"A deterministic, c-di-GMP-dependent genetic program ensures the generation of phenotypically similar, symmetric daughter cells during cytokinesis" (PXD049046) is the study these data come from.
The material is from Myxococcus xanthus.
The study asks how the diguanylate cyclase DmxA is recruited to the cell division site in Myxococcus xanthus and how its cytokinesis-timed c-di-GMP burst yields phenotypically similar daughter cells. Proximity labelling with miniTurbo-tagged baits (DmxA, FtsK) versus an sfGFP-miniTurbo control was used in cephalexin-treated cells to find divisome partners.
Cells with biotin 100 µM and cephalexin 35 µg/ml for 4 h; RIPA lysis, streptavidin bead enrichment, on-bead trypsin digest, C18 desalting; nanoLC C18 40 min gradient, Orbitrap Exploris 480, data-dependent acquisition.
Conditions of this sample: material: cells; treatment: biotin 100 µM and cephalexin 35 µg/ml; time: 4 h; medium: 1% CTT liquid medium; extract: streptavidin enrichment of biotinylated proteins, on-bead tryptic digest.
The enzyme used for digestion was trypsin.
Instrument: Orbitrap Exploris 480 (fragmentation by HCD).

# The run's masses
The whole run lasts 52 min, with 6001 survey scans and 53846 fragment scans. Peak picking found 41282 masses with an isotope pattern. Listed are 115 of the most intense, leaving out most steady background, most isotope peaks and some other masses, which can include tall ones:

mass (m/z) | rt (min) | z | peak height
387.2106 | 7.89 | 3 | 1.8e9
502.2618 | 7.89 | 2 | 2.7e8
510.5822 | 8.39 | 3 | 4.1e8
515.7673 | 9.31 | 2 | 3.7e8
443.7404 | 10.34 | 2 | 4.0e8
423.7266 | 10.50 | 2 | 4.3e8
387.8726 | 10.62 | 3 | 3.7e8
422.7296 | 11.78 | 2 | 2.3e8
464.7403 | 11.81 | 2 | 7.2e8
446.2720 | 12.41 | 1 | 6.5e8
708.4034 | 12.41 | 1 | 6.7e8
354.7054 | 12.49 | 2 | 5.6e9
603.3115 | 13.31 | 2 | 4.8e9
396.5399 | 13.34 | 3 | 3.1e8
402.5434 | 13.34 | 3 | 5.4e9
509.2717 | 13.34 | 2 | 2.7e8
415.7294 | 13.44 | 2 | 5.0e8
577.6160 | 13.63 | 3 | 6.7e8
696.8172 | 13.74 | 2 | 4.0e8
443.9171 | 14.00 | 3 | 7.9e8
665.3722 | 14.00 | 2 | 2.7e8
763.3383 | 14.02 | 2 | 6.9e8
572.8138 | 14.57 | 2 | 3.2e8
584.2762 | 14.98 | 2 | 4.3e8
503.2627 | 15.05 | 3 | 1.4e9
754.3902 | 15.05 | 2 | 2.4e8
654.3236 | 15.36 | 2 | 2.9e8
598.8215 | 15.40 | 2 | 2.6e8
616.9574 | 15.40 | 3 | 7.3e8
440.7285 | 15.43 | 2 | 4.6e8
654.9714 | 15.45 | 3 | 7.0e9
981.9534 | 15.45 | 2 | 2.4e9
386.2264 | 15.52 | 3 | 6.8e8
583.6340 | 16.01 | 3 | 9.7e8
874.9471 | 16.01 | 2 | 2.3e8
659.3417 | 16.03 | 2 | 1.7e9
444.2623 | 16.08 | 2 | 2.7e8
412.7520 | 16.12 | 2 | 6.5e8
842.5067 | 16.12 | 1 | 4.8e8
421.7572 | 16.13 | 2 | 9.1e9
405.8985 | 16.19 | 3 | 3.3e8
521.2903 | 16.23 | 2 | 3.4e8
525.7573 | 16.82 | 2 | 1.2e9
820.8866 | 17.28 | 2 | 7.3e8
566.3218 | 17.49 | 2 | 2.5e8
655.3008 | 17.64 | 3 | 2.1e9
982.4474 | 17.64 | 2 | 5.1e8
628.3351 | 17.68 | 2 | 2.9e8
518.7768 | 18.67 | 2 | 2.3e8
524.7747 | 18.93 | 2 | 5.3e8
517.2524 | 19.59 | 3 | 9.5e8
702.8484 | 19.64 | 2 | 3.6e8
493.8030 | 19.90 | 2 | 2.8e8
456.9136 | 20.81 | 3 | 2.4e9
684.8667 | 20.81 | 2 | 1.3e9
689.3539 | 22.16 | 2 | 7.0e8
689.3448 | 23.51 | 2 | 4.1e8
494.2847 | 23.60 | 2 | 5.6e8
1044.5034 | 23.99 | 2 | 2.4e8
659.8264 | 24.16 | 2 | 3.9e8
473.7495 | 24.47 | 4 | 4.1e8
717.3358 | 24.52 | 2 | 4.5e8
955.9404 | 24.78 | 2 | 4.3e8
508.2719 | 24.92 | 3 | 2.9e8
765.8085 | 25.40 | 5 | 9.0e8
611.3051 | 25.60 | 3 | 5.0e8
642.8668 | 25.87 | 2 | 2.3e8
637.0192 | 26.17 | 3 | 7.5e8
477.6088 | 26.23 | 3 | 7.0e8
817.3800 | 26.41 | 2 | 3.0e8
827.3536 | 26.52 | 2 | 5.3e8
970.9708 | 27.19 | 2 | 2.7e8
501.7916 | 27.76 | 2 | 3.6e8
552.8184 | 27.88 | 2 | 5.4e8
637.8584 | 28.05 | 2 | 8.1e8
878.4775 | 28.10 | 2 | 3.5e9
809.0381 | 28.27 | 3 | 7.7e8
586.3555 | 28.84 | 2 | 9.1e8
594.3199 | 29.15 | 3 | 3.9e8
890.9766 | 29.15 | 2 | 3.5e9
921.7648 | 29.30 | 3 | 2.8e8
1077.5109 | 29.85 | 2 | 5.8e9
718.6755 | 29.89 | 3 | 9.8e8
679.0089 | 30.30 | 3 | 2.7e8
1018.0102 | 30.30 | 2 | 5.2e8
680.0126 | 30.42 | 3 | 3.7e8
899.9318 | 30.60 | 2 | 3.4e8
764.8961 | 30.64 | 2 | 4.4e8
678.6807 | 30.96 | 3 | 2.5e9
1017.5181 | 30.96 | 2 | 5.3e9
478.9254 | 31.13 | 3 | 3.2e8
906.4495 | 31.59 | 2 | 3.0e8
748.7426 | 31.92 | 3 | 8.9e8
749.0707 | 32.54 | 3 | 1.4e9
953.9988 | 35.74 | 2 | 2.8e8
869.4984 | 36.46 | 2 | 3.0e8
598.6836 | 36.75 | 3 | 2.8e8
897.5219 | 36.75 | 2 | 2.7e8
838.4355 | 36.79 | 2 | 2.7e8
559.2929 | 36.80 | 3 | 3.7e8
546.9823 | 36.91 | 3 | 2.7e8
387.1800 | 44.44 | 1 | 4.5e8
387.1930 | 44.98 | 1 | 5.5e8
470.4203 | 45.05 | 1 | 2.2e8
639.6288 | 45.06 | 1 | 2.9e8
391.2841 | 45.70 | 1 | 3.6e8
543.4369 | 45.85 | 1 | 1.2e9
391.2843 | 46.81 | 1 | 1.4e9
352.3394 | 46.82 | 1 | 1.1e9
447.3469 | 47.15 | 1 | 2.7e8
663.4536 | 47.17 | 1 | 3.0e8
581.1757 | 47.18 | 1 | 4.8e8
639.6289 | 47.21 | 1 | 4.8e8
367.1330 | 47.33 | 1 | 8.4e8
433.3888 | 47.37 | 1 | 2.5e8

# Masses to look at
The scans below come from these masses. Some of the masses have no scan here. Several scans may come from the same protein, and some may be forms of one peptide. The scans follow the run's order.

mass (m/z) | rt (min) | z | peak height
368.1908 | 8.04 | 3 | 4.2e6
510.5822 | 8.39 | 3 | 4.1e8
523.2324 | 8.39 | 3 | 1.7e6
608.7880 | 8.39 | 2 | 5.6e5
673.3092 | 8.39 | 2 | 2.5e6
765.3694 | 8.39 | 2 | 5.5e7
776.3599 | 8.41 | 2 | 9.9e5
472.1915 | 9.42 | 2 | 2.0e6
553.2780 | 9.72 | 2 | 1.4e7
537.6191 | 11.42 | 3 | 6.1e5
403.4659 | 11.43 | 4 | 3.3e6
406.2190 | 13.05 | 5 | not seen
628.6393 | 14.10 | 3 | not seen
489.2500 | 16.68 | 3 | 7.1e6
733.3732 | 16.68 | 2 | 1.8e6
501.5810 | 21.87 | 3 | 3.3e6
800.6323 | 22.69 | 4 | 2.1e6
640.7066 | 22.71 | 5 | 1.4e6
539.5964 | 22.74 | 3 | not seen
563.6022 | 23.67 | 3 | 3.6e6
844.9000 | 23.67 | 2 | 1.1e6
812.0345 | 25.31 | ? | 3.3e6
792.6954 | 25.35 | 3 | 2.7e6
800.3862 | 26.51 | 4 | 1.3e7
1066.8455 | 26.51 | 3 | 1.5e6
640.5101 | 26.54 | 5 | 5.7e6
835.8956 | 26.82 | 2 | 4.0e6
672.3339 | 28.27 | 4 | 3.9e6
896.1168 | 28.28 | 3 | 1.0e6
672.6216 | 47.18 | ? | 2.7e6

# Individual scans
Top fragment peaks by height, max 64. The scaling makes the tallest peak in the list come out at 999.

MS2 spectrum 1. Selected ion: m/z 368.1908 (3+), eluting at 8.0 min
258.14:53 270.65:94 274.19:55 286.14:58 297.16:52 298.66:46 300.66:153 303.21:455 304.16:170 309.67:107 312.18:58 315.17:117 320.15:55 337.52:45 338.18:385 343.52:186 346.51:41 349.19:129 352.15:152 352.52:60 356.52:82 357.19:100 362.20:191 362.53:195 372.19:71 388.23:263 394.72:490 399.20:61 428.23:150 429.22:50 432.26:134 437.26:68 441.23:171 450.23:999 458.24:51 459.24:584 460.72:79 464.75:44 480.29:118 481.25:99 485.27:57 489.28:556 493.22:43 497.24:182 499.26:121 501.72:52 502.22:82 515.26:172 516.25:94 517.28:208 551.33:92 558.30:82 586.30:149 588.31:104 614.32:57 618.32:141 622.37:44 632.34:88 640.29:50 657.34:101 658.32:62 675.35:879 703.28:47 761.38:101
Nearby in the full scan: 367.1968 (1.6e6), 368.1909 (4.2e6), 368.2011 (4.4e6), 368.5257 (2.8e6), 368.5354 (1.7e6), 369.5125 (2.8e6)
Peaks accounted for: 274.19: y2, 286.14: y5-NH3 2+, 338.18: y6 2+, 357.19: b3, 388.23: y3, 428.23: b4, 429.22: y8-H2O 2+, 497.24: b5-H2O, 499.26: y4-H2O, 515.26: b5, 517.28: y4, 558.30: a6, 586.30: b6, 588.31: y5, 657.34: y6-H2O, 658.32: y6-NH3, 675.35: y6
Peptide: AREASAENVR (confidence 0.99)
Source protein: Adventurous gliding motility protein AgmX (agmX, Q1D2V2)

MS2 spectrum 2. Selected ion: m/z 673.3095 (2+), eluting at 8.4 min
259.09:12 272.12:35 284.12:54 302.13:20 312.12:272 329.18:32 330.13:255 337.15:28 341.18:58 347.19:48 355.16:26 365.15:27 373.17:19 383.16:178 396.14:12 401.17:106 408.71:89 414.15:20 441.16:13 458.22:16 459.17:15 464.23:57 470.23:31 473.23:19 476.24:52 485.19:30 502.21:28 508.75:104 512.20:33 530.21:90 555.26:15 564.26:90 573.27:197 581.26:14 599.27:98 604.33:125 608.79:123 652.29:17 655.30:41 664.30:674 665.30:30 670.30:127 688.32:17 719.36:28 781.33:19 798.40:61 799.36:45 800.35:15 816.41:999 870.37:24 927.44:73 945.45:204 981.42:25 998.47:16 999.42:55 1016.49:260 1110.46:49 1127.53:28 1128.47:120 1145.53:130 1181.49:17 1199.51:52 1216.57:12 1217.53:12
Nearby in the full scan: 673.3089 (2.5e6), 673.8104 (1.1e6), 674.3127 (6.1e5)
Peaks accounted for: 259.09: internal EE, 272.12: internal AEA, 302.13: a3, 312.12: b3-H2O, 329.18: y3-H2O, 330.13: b3, 341.18: internal PDK, 347.19: y3, 373.17: a4, 383.16: b4-H2O, 401.17: b4, 408.71: y7 2+, 458.22: y4-H2O, 464.23: y8-H2O 2+, 473.23: y8 2+, 476.24: y4, 502.21: a5, 508.75: y9 2+, 512.20: b5-H2O, 530.21: b5, 564.26: y10-H2O 2+, 573.27: y10 2+, 599.27: internal PDKEE, 604.33: y5, 608.79: y11 2+, 664.30: precursor-H2O 2+, 670.30: internal PDKEEA, 719.36: y6, 798.40: y7-H2O, 816.41: y7, 927.44: y8-H2O, 945.45: y8, 981.42: b9-H2O, 999.42: b9, 1016.49: y9, 1110.46: b10-H2O, 1127.53: y10-H2O, 1128.47: b10, 1145.53: y10, 1181.49: b11-H2O, 1199.51: b11, 1216.57: y11
Peptide: EAEAEPDKEEAK (confidence 0.99)
Source protein: Adventurous gliding motility protein AgmX (agmX, Q1D2V2)

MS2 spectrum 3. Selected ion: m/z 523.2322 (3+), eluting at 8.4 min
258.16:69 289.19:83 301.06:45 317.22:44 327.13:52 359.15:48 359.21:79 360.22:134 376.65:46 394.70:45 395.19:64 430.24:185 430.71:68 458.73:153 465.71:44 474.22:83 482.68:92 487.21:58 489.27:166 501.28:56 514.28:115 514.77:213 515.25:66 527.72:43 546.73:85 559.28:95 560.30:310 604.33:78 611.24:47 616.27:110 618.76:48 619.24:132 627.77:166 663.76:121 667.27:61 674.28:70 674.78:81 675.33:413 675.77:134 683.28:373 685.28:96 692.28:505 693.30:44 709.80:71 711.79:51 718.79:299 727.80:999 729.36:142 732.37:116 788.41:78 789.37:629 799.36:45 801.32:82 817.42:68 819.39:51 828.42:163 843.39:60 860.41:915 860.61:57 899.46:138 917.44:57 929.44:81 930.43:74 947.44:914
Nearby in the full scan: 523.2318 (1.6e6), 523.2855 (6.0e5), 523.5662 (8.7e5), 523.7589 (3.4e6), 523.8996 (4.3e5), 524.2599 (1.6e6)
Peaks accounted for: 527.72: y9 2+, 546.73: b10 2+, 604.33: y5, 611.24: b11 2+, 618.76: y11-H2O 2+, 619.24: y11-NH3 2+, 627.77: y11 2+, 667.27: b12-NH3 2+, 675.77: b12 2+, 683.28: y12-H2O 2+, 692.28: y12 2+, 718.79: y13-H2O 2+, 727.80: y13 2+
Peptide: LAEAEAEPDKEEAK, carrying a calcium ion in place of two protons (+37.947 Da) at an undetermined site (confidence 0.90)
Source protein: Adventurous gliding motility protein AgmX (agmX, Q1D2V2)

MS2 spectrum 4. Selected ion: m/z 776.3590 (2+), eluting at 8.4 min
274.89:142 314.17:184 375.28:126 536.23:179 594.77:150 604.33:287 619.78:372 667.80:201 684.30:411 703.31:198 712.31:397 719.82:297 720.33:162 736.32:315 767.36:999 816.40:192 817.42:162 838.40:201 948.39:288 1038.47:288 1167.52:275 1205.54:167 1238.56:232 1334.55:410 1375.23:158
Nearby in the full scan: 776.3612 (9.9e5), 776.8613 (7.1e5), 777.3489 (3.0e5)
Compared with scan 3, the neutral mass is about 15.97 Da lighter. Shared peaks include scan 3's y5. Shifted by that mass, divided by the ion's charge: that scan's b12 2+ to 667.80, y11 2+ to 619.78, y12 2+ to 684.30, y13 2+ to 719.82.
Peaks accounted for: 314.17: b3, 536.23: b5, 594.77: b11-NH3 2+, 604.33: y5, 619.78: y11 2+, 667.80: b12 2+, 684.30: y12 2+, 703.31: b13 2+, 719.82: y13 2+, 736.32: b7, 767.36: precursor-H2O 2+, 816.40: y7, 948.39: b9, 1167.52: y10, 1205.54: b11, 1238.56: y11, 1334.55: b12
Peptide: LAEAEAEPDKEEAK with a sodium ion in place of a proton (+21.982 Da) (unlocalised) (confidence 0.90)
Source protein: Adventurous gliding motility protein AgmX (agmX, Q1D2V2)

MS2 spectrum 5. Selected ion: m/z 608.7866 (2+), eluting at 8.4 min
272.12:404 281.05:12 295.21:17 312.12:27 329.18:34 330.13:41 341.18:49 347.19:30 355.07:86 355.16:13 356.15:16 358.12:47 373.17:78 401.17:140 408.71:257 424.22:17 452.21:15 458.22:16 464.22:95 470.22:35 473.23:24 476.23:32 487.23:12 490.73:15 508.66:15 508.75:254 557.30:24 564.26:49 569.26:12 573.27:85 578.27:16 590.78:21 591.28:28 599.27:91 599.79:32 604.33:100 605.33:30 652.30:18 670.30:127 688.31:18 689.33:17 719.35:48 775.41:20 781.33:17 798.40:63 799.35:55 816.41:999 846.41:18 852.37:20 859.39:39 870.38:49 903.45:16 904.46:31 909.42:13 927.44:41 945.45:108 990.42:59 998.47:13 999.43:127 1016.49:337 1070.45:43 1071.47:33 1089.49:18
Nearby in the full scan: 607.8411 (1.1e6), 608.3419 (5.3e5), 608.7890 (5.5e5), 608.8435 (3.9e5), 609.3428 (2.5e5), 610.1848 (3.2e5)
Compared with scan 2, this peptide measures about 129.05 Da lighter. The two peak together, so the shorter may have broken off the longer in the ion source. Recurring here: that scan's y6, y7, y7 2+, y8, y8 2+, y9, y9 2+ and y10 2+. Moved by the same mass: scan 2's b4 to 272.12 (b3 here), b5 to 401.17 (b4 here), b9 to 870.38 (b8 here), b10 to 999.43 (b9 here), b11 to 1070.45 (b10 here).
Peaks accounted for: 272.12: b3, 312.12: internal EAE-H2O, 329.18: y3-H2O, 330.13: internal EAE, 341.18: internal PDK, 347.19: y3, 373.17: a4, 401.17: b4, 408.71: y7 2+, 458.22: y4-H2O, 464.22: y8-H2O 2+, 470.22: internal EPDK, 473.23: y8 2+, 476.23: y4, 508.75: y9 2+, 564.26: y10-H2O 2+, 573.27: y10 2+, 599.27: internal PDKEE, 599.79: precursor-H2O 2+, 604.33: y5, 670.30: internal PDKEEA, 719.35: y6, 798.40: y7-H2O, 816.41: y7, 852.37: b8-H2O, 870.38: b8, 927.44: y8-H2O, 945.45: y8, 998.47: y9-H2O, 999.43: b9, 1016.49: y9, 1070.45: b10
Peptide: AEAEPDKEEAK (confidence 0.99)
Source protein: Adventurous gliding motility protein AgmX (agmX, Q1D2V2)

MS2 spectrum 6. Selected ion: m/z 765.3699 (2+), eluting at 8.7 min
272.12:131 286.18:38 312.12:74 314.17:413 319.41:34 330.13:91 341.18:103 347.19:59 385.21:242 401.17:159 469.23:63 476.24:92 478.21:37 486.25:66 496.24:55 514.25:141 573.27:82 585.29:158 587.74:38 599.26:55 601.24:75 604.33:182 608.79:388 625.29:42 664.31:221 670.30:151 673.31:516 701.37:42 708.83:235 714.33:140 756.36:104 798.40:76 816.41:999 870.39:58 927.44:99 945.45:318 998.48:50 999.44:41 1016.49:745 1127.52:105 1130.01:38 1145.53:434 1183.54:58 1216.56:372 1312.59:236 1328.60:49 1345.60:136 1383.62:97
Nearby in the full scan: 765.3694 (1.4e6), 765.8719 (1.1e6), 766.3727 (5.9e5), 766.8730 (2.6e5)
Compared with scan 4, this peptide measures about 21.98 Da lighter. Shared peaks include that scan's b3, y5 and y7. Moved by the same mass: scan 4's b5 to 514.25, b7 to 714.33, b11 to 1183.54, b12 to 1312.59, y10 to 1145.53.
Peaks accounted for: 272.12: internal AEA, 286.18: a3, 312.12: internal EAE-H2O, 314.17: b3, 330.13: internal EAE, 341.18: internal PDK, 347.19: y3, 385.21: b4, 476.24: y4, 486.25: a5, 496.24: b5-H2O, 514.25: b5, 573.27: y10 2+, 585.29: b6, 599.26: internal PDKEE, 604.33: y5, 608.79: y11 2+, 664.31: y12-H2O 2+, 670.30: internal PDKEEA, 673.31: y12 2+, 708.83: y13 2+, 714.33: b7, 756.36: precursor-H2O 2+, 798.40: y7-H2O, 816.41: y7, 927.44: y8-H2O, 945.45: y8, 998.48: y9-H2O, 1016.49: y9, 1127.52: y10-H2O, 1145.53: y10, 1183.54: b11, 1216.56: y11, 1312.59: b12, 1345.60: y12, 1383.62: b13
Peptide: LAEAEAEPDKEEAK (confidence 0.99)
Source protein: Adventurous gliding motility protein AgmX (agmX, Q1D2V2)

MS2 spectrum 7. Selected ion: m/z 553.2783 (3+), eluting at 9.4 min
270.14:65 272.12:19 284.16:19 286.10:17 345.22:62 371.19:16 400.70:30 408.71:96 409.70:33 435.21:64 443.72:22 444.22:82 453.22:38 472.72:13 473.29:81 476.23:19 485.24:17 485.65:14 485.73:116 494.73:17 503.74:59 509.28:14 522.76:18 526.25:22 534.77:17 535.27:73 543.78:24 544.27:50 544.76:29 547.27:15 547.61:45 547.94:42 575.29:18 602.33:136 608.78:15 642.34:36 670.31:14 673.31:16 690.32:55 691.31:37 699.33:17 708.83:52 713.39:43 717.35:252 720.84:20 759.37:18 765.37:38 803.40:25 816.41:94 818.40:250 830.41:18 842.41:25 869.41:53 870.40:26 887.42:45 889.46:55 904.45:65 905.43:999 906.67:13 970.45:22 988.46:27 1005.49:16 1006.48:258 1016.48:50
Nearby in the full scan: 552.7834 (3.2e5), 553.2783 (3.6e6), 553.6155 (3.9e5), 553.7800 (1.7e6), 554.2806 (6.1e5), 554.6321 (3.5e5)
Relative to scan 6, the neutral mass is about 128.09 Da heavier. The peaks in common include that scan's y4, y7, y9, y11 2+, y12 2+ and y13 2+. Shifted by that mass: scan 6's b5 to 642.34 (b6 here), b6 to 713.39 (b7 here), b7 to 842.41 (b8 here).
Peaks accounted for: 408.71: y7 2+, 476.23: y4, 547.27: precursor-H2O 3+, 547.61: precursor-NH3 3+, 608.78: y11 2+, 642.34: b6, 673.31: y12 2+, 708.83: y13 2+, 713.39: b7, 720.84: b13 2+, 765.37: y14 2+, 816.41: y7, 842.41: b8, 1016.48: y9
Peptide: KLAEAEAEPDKEEAK (confidence 0.90)
Source protein: Adventurous gliding motility protein AgmX (agmX, Q1D2V2)
Apparently also in the isolation window: VTSTDEQLGR/2 at m/z 553.28, with 345.22: y3, 602.33: y5, 717.35: y6, 818.40: y7, 905.43: y8, 1006.48: y9

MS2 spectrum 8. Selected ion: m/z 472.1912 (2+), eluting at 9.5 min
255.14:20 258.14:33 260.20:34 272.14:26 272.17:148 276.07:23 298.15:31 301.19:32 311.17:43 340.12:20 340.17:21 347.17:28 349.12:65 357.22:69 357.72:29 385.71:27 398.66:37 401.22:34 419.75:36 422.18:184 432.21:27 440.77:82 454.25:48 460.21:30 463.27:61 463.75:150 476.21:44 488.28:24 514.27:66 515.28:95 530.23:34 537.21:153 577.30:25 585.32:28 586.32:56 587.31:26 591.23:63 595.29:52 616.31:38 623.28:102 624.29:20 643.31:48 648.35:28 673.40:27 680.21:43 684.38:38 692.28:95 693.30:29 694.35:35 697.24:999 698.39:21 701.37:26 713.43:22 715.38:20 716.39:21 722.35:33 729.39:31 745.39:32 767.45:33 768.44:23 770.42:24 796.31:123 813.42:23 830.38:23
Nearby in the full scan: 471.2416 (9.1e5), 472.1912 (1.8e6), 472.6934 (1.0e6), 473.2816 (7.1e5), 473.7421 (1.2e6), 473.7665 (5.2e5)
Peaks accounted for: 276.07: internal C[Carbamidomethyl]D, 340.12: y5-H2O 2+, 349.12: y5 2+, 398.66: y6 2+, 422.18: y3, 537.21: y4, 680.21: y5-NH3, 697.24: y5, 796.31: y6
Peptide: FVC[Carbamidomethyl]DSC[Carbamidomethyl]R (confidence 0.99)
Source protein: Adventurous gliding motility protein AgmX (agmX, Q1D2V2)

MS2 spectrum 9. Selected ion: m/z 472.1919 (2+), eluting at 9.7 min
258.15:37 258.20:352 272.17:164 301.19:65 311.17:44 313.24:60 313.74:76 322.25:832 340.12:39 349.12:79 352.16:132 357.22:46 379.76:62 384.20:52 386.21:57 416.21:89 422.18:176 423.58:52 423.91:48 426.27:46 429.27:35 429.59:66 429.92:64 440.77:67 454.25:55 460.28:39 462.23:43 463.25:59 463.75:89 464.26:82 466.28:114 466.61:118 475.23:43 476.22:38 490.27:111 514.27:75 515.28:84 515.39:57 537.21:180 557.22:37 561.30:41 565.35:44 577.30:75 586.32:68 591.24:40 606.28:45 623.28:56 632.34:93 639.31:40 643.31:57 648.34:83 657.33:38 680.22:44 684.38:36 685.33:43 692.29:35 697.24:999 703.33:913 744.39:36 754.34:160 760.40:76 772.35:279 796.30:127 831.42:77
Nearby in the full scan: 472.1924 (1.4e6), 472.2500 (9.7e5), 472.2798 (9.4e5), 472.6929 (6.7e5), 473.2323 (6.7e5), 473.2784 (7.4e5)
Same precursor as scan 8 and at about the same time. Shared peaks include that scan's y3, y4, y5 and y5 2+.
Peaks accounted for: 340.12: y5-H2O 2+, 349.12: y5 2+, 422.18: y3, 537.21: y4, 680.22: y5-NH3, 697.24: y5
Peptide: FVC[Carbamidomethyl]DSC[Carbamidomethyl]R (confidence 0.95)
Source protein: Adventurous gliding motility protein AgmX (agmX, Q1D2V2)

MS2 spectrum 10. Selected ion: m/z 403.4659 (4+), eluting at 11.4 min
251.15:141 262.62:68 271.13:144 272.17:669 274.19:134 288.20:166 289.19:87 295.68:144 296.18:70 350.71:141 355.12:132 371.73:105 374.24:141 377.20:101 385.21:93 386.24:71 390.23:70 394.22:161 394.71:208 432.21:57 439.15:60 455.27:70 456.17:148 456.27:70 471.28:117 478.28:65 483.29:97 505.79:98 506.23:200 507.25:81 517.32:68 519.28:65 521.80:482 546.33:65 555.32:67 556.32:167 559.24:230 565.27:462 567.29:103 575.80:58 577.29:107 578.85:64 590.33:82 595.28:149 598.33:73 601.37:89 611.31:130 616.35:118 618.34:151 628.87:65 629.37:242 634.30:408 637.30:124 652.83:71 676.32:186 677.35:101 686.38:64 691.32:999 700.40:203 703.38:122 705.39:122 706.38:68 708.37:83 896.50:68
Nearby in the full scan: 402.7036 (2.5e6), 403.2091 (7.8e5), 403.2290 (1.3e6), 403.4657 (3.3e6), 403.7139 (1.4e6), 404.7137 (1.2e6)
Peaks accounted for: 289.19: y3, 355.12: b3, 390.23: y4, 456.17: b4, 471.28: y10 2+, 521.80: y11 2+, 567.29: b11-NH3 2+, 575.80: b11 2+, 611.31: b12 2+, 628.87: y13 2+, 652.83: b13-H2O 2+, 686.38: y8
Peptide: C[Carbamidomethyl]GHTITVRPAGATAAK (confidence 0.99)
Source protein: Adventurous gliding motility protein AgmX (agmX, Q1D2V2)

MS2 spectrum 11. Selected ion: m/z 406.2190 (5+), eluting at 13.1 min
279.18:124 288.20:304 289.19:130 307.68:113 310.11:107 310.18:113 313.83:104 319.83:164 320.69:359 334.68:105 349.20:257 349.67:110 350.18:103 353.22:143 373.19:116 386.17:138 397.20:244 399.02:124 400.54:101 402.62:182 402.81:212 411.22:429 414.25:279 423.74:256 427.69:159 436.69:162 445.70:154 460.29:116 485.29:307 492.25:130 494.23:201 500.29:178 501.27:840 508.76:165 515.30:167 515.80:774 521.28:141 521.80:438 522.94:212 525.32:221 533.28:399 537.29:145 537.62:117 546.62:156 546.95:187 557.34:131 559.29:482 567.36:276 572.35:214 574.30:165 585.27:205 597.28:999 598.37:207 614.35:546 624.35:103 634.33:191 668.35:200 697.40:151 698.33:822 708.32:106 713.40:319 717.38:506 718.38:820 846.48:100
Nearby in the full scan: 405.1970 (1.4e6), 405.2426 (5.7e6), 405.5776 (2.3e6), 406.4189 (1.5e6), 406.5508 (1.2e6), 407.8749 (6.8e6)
Peaks accounted for: 289.19: y3, 386.17: b6 2+, 402.62: precursor-H2O 5+, 402.81: precursor-NH3 5+, 427.69: b7-H2O 2+, 436.69: b7 2+, 500.29: y6-H2O, 501.27: y6-NH3, 521.80: y11 2+, 522.94: b14 3+, 537.62: y16 3+, 546.62: b15 3+, 546.95: b15 3+ 13C, 697.40: y14 2+
Peptide: C[Carbamidomethyl]KKC[Carbamidomethyl]GHTITVRPAGATAAK (confidence 0.90)
Source protein: Adventurous gliding motility protein AgmX (agmX, Q1D2V2)

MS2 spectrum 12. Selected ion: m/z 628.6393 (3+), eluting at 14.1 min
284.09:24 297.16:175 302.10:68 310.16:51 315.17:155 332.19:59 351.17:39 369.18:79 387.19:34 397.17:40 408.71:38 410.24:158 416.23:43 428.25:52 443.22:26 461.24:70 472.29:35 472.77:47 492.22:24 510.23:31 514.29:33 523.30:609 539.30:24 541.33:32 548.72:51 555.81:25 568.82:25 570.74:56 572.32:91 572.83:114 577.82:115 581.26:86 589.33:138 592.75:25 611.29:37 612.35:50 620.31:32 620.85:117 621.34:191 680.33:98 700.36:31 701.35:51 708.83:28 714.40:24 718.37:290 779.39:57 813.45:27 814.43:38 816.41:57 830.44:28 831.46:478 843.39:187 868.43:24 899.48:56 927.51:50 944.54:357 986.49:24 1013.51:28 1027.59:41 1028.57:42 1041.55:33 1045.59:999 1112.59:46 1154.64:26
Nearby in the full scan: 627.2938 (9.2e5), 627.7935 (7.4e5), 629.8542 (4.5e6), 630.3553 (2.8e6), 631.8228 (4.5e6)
Peaks accounted for: 408.71: y7 2+, 461.24: b7-H2O 2+, 539.30: b3, 701.35: y6-H2O, 708.83: y13 2+, 816.41: y7, 868.43: b6
Peptide: K[Biotin]LAEAEAEPDKEEAK (confidence 0.25)
Source protein: Adventurous gliding motility protein AgmX (agmX, Q1D2V2), if the peptide is right

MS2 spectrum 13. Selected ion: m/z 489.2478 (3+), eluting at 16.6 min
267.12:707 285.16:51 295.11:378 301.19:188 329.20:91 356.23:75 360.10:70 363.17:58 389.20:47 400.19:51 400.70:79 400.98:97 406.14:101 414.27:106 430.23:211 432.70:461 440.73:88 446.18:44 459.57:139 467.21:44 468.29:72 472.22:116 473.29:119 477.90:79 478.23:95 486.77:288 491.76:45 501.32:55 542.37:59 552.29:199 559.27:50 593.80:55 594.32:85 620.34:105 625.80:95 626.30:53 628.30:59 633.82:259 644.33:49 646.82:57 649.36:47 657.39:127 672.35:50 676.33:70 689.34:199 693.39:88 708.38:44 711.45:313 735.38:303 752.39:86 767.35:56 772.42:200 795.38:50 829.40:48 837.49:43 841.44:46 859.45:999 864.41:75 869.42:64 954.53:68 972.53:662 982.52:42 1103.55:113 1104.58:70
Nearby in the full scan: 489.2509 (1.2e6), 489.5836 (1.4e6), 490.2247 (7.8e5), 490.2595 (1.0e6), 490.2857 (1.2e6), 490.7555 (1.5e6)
Peaks accounted for: 267.12: internal YM-CO, 295.11: internal YM, 301.19: y3, 329.20: y6 2+, 363.17: b3, 414.27: y4, 430.23: y8 2+, 486.77: y9 2+, 542.37: y5, 552.29: y10 2+, 633.82: y11 2+, 657.39: y6, 689.34: y12-NH3 2+, 772.42: y7, 841.44: y8-H2O, 859.45: y8, 954.53: y9-H2O, 972.53: y9
Peptide: AQYMISDDKIGPK (confidence 0.99)
Source protein: Adventurous gliding motility protein AgmX (agmX, Q1D2V2)

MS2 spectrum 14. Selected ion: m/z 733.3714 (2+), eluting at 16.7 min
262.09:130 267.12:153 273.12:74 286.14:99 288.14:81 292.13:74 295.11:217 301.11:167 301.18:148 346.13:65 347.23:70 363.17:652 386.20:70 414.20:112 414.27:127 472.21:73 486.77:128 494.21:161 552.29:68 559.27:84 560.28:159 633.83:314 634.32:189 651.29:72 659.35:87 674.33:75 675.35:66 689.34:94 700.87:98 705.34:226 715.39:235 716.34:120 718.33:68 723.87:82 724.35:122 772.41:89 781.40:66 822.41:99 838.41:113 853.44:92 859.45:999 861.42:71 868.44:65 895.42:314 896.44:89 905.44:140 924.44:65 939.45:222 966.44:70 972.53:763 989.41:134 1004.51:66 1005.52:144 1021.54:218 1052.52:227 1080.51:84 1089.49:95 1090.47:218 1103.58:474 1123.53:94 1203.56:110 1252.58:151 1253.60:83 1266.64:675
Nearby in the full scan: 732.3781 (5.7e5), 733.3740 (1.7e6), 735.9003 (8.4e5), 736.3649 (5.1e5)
Same neutral mass as scan 13, at another charge and at about the same time. Shared peaks include scan 13's y3, y4, y7, y8, y9, y9 2+, y10 2+ and y11 2+.
Peaks accounted for: 267.12: internal YM-CO, 292.13: internal QY, 295.11: internal YM, 301.18: y3, 346.13: b3-NH3, 363.17: b3, 414.27: y4, 486.77: y9 2+, 494.21: b4, 552.29: y10 2+, 633.83: y11 2+, 689.34: y12-NH3 2+, 772.41: y7, 859.45: y8, 972.53: y9, 1103.58: y10, 1266.64: y11
Peptide: AQYMISDDKIGPK (confidence 0.99)
Source protein: Adventurous gliding motility protein AgmX (agmX, Q1D2V2)

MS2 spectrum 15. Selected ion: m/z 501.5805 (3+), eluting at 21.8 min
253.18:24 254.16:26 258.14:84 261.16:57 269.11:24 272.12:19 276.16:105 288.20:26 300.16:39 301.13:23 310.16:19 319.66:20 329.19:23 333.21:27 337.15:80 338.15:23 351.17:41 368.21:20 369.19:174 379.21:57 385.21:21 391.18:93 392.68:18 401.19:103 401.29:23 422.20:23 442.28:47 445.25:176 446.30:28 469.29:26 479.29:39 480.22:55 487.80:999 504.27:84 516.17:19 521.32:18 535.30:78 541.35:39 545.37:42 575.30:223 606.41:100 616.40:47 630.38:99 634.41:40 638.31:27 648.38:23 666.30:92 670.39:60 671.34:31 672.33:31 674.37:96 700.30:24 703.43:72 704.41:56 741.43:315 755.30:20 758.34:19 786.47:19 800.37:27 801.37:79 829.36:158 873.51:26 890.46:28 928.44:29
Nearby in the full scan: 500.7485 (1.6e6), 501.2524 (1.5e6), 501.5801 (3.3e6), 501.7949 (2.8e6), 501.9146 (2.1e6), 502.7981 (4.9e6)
Peaks accounted for: 258.14: y2-H2O, 276.16: y2, 300.16: internal AID, 338.15: internal AHE, 391.18: y3, 480.22: b5, 504.27: y4, 575.30: y5, 638.31: a6, 666.30: b6, 674.37: y6, 801.37: a7, 829.36: b7
Peptide: AAAHEWYVAIDEK (confidence 0.99)
Source protein: Adventurous gliding motility protein AgmX (agmX, Q1D2V2)

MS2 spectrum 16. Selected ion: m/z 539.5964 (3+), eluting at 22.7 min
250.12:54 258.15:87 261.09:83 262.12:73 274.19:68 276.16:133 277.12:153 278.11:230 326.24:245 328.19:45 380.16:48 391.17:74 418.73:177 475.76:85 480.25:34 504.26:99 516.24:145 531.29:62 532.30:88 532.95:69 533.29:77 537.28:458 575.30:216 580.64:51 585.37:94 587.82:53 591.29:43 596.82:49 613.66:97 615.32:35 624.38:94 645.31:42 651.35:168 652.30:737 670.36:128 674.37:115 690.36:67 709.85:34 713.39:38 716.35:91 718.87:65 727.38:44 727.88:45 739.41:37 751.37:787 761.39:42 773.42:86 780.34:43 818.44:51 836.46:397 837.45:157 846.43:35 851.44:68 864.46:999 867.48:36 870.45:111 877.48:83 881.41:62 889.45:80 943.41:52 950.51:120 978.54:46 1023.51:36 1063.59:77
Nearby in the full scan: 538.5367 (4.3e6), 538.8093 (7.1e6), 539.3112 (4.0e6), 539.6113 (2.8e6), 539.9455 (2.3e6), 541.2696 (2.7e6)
Against scan 15, the neutral mass is about 114.05 Da heavier. Recurring here: scan 15's y2, y4, y5 and y6. Shifted by that mass: that scan's b6 to 780.34 (b7 here), b7 to 943.41 (b8 here).
Peaks accounted for: 258.15: y2-H2O, 276.16: y2, 504.26: y4, 575.30: y5, 645.31: y10 2+, 674.37: y6, 716.35: y12 2+, 780.34: b7, 943.41: b8, 1023.51: y8
Peptide: NAAAHEWYVAIDEK (confidence 0.90)
Source protein: Adventurous gliding motility protein AgmX (agmX, Q1D2V2)

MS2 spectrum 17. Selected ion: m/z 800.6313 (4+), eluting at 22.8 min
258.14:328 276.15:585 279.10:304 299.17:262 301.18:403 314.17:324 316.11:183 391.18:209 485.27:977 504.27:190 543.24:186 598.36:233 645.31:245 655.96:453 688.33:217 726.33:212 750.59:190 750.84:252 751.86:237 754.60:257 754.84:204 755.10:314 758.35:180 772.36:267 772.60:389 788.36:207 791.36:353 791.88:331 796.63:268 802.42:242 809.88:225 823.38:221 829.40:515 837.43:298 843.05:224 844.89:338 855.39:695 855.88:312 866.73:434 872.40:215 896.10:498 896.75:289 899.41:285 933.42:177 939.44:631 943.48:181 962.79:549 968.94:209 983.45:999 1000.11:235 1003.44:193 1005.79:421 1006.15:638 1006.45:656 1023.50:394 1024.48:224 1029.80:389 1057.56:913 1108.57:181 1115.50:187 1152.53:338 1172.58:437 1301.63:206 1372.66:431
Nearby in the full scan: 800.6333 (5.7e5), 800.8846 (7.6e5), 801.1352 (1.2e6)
Compared with scan 16, this peptide measures about 1582.73 Da heavier. Recurring here: that scan's y2, y4, y8 and y10 2+.
Peaks accounted for: 258.14: y2-H2O, 276.15: y2, 314.17: b3, 391.18: y3, 504.27: y4, 645.31: y10 2+, 726.33: b21 3+, 751.86: y13 2+, 754.60: y27 4+, 754.84: y27 4+ 13C, 755.10: y27 4+ 13C2, 788.36: b22 3+, 791.88: b15 2+, 829.40: y22 3+, 837.43: y7, 844.89: y15 2+, 872.40: y23 3+, 896.10: y24 3+, 899.41: b25 3+, 962.79: y26 3+, 1005.79: y27 3+, 1023.50: y8, 1024.48: b20 2+, 1152.53: y9
Peptide: LAEAEAEPDKEEAKAN[Deamidated]AAAHEWYVAIDEK (confidence 0.95)
Source protein: Adventurous gliding motility protein AgmX (agmX, Q1D2V2)

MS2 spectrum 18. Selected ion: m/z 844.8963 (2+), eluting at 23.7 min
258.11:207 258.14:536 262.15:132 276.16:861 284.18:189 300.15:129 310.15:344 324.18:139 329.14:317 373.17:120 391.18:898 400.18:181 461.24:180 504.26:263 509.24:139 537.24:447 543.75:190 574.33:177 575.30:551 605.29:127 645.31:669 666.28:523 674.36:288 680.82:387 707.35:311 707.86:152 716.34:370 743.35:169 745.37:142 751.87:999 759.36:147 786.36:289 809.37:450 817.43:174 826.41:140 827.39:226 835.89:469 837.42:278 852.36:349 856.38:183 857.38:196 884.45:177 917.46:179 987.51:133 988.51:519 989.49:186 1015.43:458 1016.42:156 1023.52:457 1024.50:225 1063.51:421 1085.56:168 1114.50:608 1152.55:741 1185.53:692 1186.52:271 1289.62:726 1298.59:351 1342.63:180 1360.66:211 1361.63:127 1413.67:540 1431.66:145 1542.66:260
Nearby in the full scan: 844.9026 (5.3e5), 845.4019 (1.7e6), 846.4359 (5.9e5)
Relative to scan 17, the neutral mass is about 1510.72 Da lighter. Recurring here: scan 17's y2, y3, y4, y7, y8, y9, y10 2+ and y13 2+.
Peaks accounted for: 258.11: b3, 258.14: y2-H2O, 276.16: y2, 300.15: internal AID, 329.14: b4, 373.17: y3-H2O, 391.18: y3, 400.18: b5, 504.26: y4, 537.24: b6, 575.30: y5, 645.31: y10 2+, 666.28: b7, 674.36: y6, 680.82: y11 2+, 707.35: y12-H2O 2+, 716.34: y12 2+, 743.35: y13-NH3 2+, 751.87: y13 2+, 809.37: y14 2+, 835.89: precursor-H2O 2+, 837.42: y7, 852.36: b8, 1015.43: b9, 1023.52: y8, 1114.50: b10, 1152.55: y9, 1185.53: b11, 1289.62: y10, 1298.59: b12, 1342.63: y11-H2O, 1360.66: y11, 1413.67: b13, 1542.66: b14
Peptide: AN[Deamidated]AAAHEWYVAIDEK (confidence 0.99)
Source protein: Adventurous gliding motility protein AgmX (agmX, Q1D2V2)

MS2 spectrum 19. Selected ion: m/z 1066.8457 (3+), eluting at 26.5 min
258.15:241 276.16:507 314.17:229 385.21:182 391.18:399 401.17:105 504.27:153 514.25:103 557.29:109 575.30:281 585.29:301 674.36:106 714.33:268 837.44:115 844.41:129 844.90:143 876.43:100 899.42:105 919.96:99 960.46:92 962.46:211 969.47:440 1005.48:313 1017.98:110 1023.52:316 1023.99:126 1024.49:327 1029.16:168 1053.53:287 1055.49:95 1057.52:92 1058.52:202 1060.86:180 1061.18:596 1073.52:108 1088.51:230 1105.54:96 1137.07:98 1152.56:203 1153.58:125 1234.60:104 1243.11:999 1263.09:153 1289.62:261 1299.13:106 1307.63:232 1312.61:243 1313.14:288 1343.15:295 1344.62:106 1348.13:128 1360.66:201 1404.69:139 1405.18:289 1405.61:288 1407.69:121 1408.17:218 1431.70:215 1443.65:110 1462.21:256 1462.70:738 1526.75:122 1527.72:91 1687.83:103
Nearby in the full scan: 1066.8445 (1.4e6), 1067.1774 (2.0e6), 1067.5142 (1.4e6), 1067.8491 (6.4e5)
Relative to scan 17, the neutral mass is about 0.98 Da lighter. The peaks in common include that scan's b3, y2, y3, y4, y7 and y8. Shifted by that mass, divided by the ion's charge: scan 17's b20 2+ to 1023.99, y15 2+ to 844.41, y26 3+ to 962.46, y27 3+ to 1005.48.
Peaks accounted for: 258.15: y2-H2O, 276.16: y2, 314.17: b3, 385.21: b4, 391.18: y3, 401.17: internal AEAE, 504.27: y4, 514.25: b5, 557.29: y5-H2O, 575.30: y5, 585.29: b6, 674.36: y6, 714.33: b7, 837.44: y7, 844.41: y15 2+, 919.96: b18 2+, 962.46: y26 3+, 1005.48: y27 3+, 1023.52: y8, 1023.99: b20 2+, 1029.16: y28 3+, 1060.86: precursor-H2O 3+, 1061.18: precursor-NH3 3+, 1088.51: b21 2+, 1137.07: y20 2+, 1152.56: y9, 1234.60: y22-NH3 2+, 1243.11: y22 2+, 1263.09: b23 2+, 1289.62: y10, 1299.13: y23-NH3 2+, 1307.63: y23 2+, 1312.61: b12, 1343.15: y24 2+, 1348.13: b25 2+, 1360.66: y11, 1404.69: b26 2+, 1405.18: b26 2+ 13C, 1431.70: y12, 1462.21: b27 2+, 1462.70: b27 2+ 13C, 1687.83: y15
Peptide: LAEAEAEPDKEEAKANAAAHEWYVAIDEK (confidence 0.99)
Source protein: Adventurous gliding motility protein AgmX (agmX, Q1D2V2)

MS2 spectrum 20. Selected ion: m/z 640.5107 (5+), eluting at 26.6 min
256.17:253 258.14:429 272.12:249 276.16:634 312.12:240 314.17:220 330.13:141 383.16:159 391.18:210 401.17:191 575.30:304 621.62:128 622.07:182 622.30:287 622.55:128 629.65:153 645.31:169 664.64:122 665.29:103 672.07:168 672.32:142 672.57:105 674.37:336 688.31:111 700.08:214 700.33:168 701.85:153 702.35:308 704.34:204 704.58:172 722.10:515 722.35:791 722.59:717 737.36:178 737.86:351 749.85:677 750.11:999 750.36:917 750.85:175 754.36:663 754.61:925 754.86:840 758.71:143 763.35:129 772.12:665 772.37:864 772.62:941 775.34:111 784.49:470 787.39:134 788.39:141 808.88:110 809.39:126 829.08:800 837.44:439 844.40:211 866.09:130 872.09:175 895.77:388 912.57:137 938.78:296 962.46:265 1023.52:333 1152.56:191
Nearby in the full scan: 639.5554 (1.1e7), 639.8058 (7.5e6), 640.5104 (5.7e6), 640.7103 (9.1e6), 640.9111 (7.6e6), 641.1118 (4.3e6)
Same neutral mass as scan 19, at another charge and at about the same time. Recurring here: scan 19's y3, y5, y6, y7, y8, y9, y15 2+ and y26 3+.
Peaks accounted for: 258.14: y2-H2O, 272.12: internal AEA, 276.16: y2, 312.12: internal EAE-H2O, 314.17: b3, 330.13: internal EAE, 391.18: y3, 401.17: internal AEAE, 575.30: y5, 629.65: y17 3+, 645.31: y10 2+, 672.32: y11-NH3 2+, 674.37: y6, 808.88: y14 2+, 829.08: y22 3+, 837.44: y7, 844.40: y15 2+, 872.09: y23 3+, 895.77: y24 3+, 938.78: y25 3+, 962.46: y26 3+, 1023.52: y8, 1152.56: y9
Peptide: LAEAEAEPDKEEAKANAAAHEWYVAIDEK (confidence 0.99)
Source protein: Adventurous gliding motility protein AgmX (agmX, Q1D2V2)

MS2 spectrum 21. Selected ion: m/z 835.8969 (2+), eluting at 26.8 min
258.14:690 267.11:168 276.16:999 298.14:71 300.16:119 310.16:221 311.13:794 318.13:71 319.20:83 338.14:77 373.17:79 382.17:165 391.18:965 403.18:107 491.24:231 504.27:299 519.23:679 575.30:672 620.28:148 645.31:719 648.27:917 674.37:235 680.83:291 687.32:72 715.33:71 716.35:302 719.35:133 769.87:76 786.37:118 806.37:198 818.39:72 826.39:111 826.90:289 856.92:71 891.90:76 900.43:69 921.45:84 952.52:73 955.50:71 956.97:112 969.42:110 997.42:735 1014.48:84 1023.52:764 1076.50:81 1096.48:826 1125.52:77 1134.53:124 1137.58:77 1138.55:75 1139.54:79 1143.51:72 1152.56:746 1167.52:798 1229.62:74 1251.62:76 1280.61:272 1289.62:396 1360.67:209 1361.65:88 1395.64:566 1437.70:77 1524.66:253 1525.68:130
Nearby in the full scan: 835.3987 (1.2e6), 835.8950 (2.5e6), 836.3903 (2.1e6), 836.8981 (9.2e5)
Compared with scan 18, this peptide measures about 18.00 Da lighter. Shared peaks include scan 18's y5, y6, y8, y9, y10, y10 2+, y11 2+ and y12 2+. Moved by the same mass: that scan's b5 to 382.17, b6 to 519.23, b7 to 648.27, b9 to 997.42, b10 to 1096.48.
Peaks accounted for: 258.14: y2-H2O, 267.11: internal HE, 276.16: y2, 300.16: internal AID, 311.13: b4, 338.14: internal AHE, 373.17: y3-H2O, 382.17: b5, 391.18: y3, 491.24: a6, 504.27: y4, 519.23: b6, 575.30: y5, 620.28: a7, 645.31: y10 2+, 648.27: b7, 674.37: y6, 680.83: y11 2+, 716.35: y12 2+, 826.90: precursor-H2O 2+, 969.42: a9, 997.42: b9, 1023.52: y8, 1096.48: b10, 1152.56: y9, 1167.52: b11, 1280.61: b12, 1289.62: y10, 1395.64: b13
Peptide: AN[Ammonia-loss]AAAHEWYVAIDEK (confidence 0.70)
Source protein: Adventurous gliding motility protein AgmX (agmX, Q1D2V2), if the peptide is right

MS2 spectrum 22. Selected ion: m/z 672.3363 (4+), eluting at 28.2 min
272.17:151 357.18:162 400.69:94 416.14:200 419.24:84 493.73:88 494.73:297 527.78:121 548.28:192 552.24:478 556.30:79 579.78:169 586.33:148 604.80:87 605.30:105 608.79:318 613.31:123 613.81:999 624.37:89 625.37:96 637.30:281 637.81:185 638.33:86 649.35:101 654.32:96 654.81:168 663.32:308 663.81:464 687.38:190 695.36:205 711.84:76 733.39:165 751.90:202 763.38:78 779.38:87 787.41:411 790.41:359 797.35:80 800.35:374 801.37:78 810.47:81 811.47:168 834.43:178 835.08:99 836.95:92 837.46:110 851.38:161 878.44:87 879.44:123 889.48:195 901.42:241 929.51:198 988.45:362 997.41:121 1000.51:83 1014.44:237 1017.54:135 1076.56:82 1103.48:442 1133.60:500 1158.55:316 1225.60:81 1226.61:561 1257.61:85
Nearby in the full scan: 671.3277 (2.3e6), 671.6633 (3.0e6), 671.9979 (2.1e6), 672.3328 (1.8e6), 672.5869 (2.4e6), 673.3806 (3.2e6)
Peaks accounted for: 695.36: y12 2+, 733.39: y6, 751.90: y13 2+, 763.38: y19 3+, 787.41: y14 2+, 790.41: y7, 834.43: y22 3+, 836.95: y15 2+, 851.38: b8, 889.48: y8, 997.41: b9-NH3, 1000.51: y9-NH3, 1014.44: b9, 1017.54: y9
Peptide: ANAAAHEWYVAIDEKQVGPFNVEK (confidence 0.90)
Source protein: Adventurous gliding motility protein AgmX (agmX, Q1D2V2)

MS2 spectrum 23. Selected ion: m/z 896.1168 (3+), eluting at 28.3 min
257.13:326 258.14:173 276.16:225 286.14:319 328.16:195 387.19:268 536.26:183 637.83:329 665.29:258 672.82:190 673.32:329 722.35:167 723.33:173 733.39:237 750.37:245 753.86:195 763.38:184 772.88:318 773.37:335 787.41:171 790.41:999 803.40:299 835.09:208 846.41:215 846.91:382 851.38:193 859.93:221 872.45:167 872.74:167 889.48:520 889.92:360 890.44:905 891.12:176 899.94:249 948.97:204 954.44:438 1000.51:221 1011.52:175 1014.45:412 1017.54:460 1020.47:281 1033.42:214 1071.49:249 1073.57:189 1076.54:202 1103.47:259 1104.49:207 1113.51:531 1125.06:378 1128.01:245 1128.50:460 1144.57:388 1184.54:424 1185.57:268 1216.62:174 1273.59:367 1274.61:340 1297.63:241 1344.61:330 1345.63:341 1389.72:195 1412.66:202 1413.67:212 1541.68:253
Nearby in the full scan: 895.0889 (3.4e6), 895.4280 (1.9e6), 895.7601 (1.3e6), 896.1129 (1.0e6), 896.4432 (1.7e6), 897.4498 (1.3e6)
The same neutral mass as scan 22, in a different charge state and at about the same time. The peaks in common include scan 22's b8, b9, y6, y7, y8, y9 and y14 2+.
Peaks accounted for: 257.13: b3, 258.14: y2-H2O, 276.16: y2, 328.16: b4, 536.26: b6, 637.83: y11 2+, 665.29: b7, 733.39: y6, 773.37: y7-NH3, 787.41: y14 2+, 790.41: y7, 851.38: b8, 872.45: y8-NH3, 889.48: y8, 890.44: precursor-NH3 3+, 948.97: b17 2+, 1000.51: y9-NH3, 1011.52: y17 2+, 1014.45: b9, 1017.54: y9, 1113.51: b10, 1144.57: y19 2+, 1184.54: b11, 1297.63: b12, 1389.72: y12, 1412.66: b13, 1413.67: b13 13C, 1541.68: b14
Peptide: ANAAAHEWYVAIDEKQVGPFNVEK (confidence 0.99)
Source protein: Adventurous gliding motility protein AgmX (agmX, Q1D2V2)

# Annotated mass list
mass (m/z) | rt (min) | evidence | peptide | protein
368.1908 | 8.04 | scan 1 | AREASAENVR | agmX
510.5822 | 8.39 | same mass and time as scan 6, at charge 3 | LAEAEAEPDKEEAK | agmX
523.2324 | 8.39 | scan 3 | LAEAEAEPDKEEAK with a calcium ion in place of two protons (+37.947 Da); the site is not settled | agmX
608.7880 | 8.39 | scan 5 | AEAEPDKEEAK | agmX
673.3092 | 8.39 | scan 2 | EAEAEPDKEEAK | agmX
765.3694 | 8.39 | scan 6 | LAEAEAEPDKEEAK | agmX
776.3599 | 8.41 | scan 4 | LAEAEAEPDKEEAK with a sodium ion in place of a proton (+21.982 Da); the site is not settled | agmX
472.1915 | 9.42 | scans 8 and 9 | FVC[Carbamidomethyl]DSC[Carbamidomethyl]R | agmX
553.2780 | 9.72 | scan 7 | KLAEAEAEPDKEEAK | agmX
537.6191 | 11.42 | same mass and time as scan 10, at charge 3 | C[Carbamidomethyl]GHTITVRPAGATAAK | agmX
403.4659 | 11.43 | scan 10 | C[Carbamidomethyl]GHTITVRPAGATAAK | agmX
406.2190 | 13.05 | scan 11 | C[Carbamidomethyl]KKC[Carbamidomethyl]GHTITVRPAGATAAK | agmX
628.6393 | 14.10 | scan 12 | K[Biotin]LAEAEAEPDKEEAK (only a guess) | agmX, if the peptide is right
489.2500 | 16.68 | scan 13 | AQYMISDDKIGPK | agmX
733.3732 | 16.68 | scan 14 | AQYMISDDKIGPK | agmX
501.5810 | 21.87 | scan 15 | AAAHEWYVAIDEK | agmX
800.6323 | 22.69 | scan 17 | LAEAEAEPDKEEAKAN[Deamidated]AAAHEWYVAIDEK | agmX
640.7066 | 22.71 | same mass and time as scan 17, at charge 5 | LAEAEAEPDKEEAKAN[Deamidated]AAAHEWYVAIDEK | agmX
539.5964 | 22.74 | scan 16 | NAAAHEWYVAIDEK | agmX
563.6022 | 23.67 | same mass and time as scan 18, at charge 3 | AN[Deamidated]AAAHEWYVAIDEK | agmX
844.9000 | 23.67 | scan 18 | AN[Deamidated]AAAHEWYVAIDEK | agmX
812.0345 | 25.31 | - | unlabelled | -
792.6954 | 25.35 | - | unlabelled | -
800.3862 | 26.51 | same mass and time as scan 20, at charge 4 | LAEAEAEPDKEEAKANAAAHEWYVAIDEK | agmX
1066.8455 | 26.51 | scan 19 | LAEAEAEPDKEEAKANAAAHEWYVAIDEK | agmX
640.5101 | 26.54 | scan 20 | LAEAEAEPDKEEAKANAAAHEWYVAIDEK | agmX
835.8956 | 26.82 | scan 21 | AN[Ammonia-loss]AAAHEWYVAIDEK (uncertain) | agmX, if the peptide is right
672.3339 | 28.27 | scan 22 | ANAAAHEWYVAIDEKQVGPFNVEK | agmX
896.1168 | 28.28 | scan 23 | ANAAAHEWYVAIDEKQVGPFNVEK | agmX
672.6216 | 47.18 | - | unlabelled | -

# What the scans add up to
- Scans 1, 2, 3, 4, 5, 6, 7, 8, 9, 10, 11, 13, 14, 15, 16, 17, 18, 19, 20, 22 and 23: 14 peptides of Adventurous gliding motility protein AgmX (agmX, Q1D2V2). These scans cover residues 3-22, 28-46 and 120-168 of its 674 residues. Scans 12 and 21 may belong here too.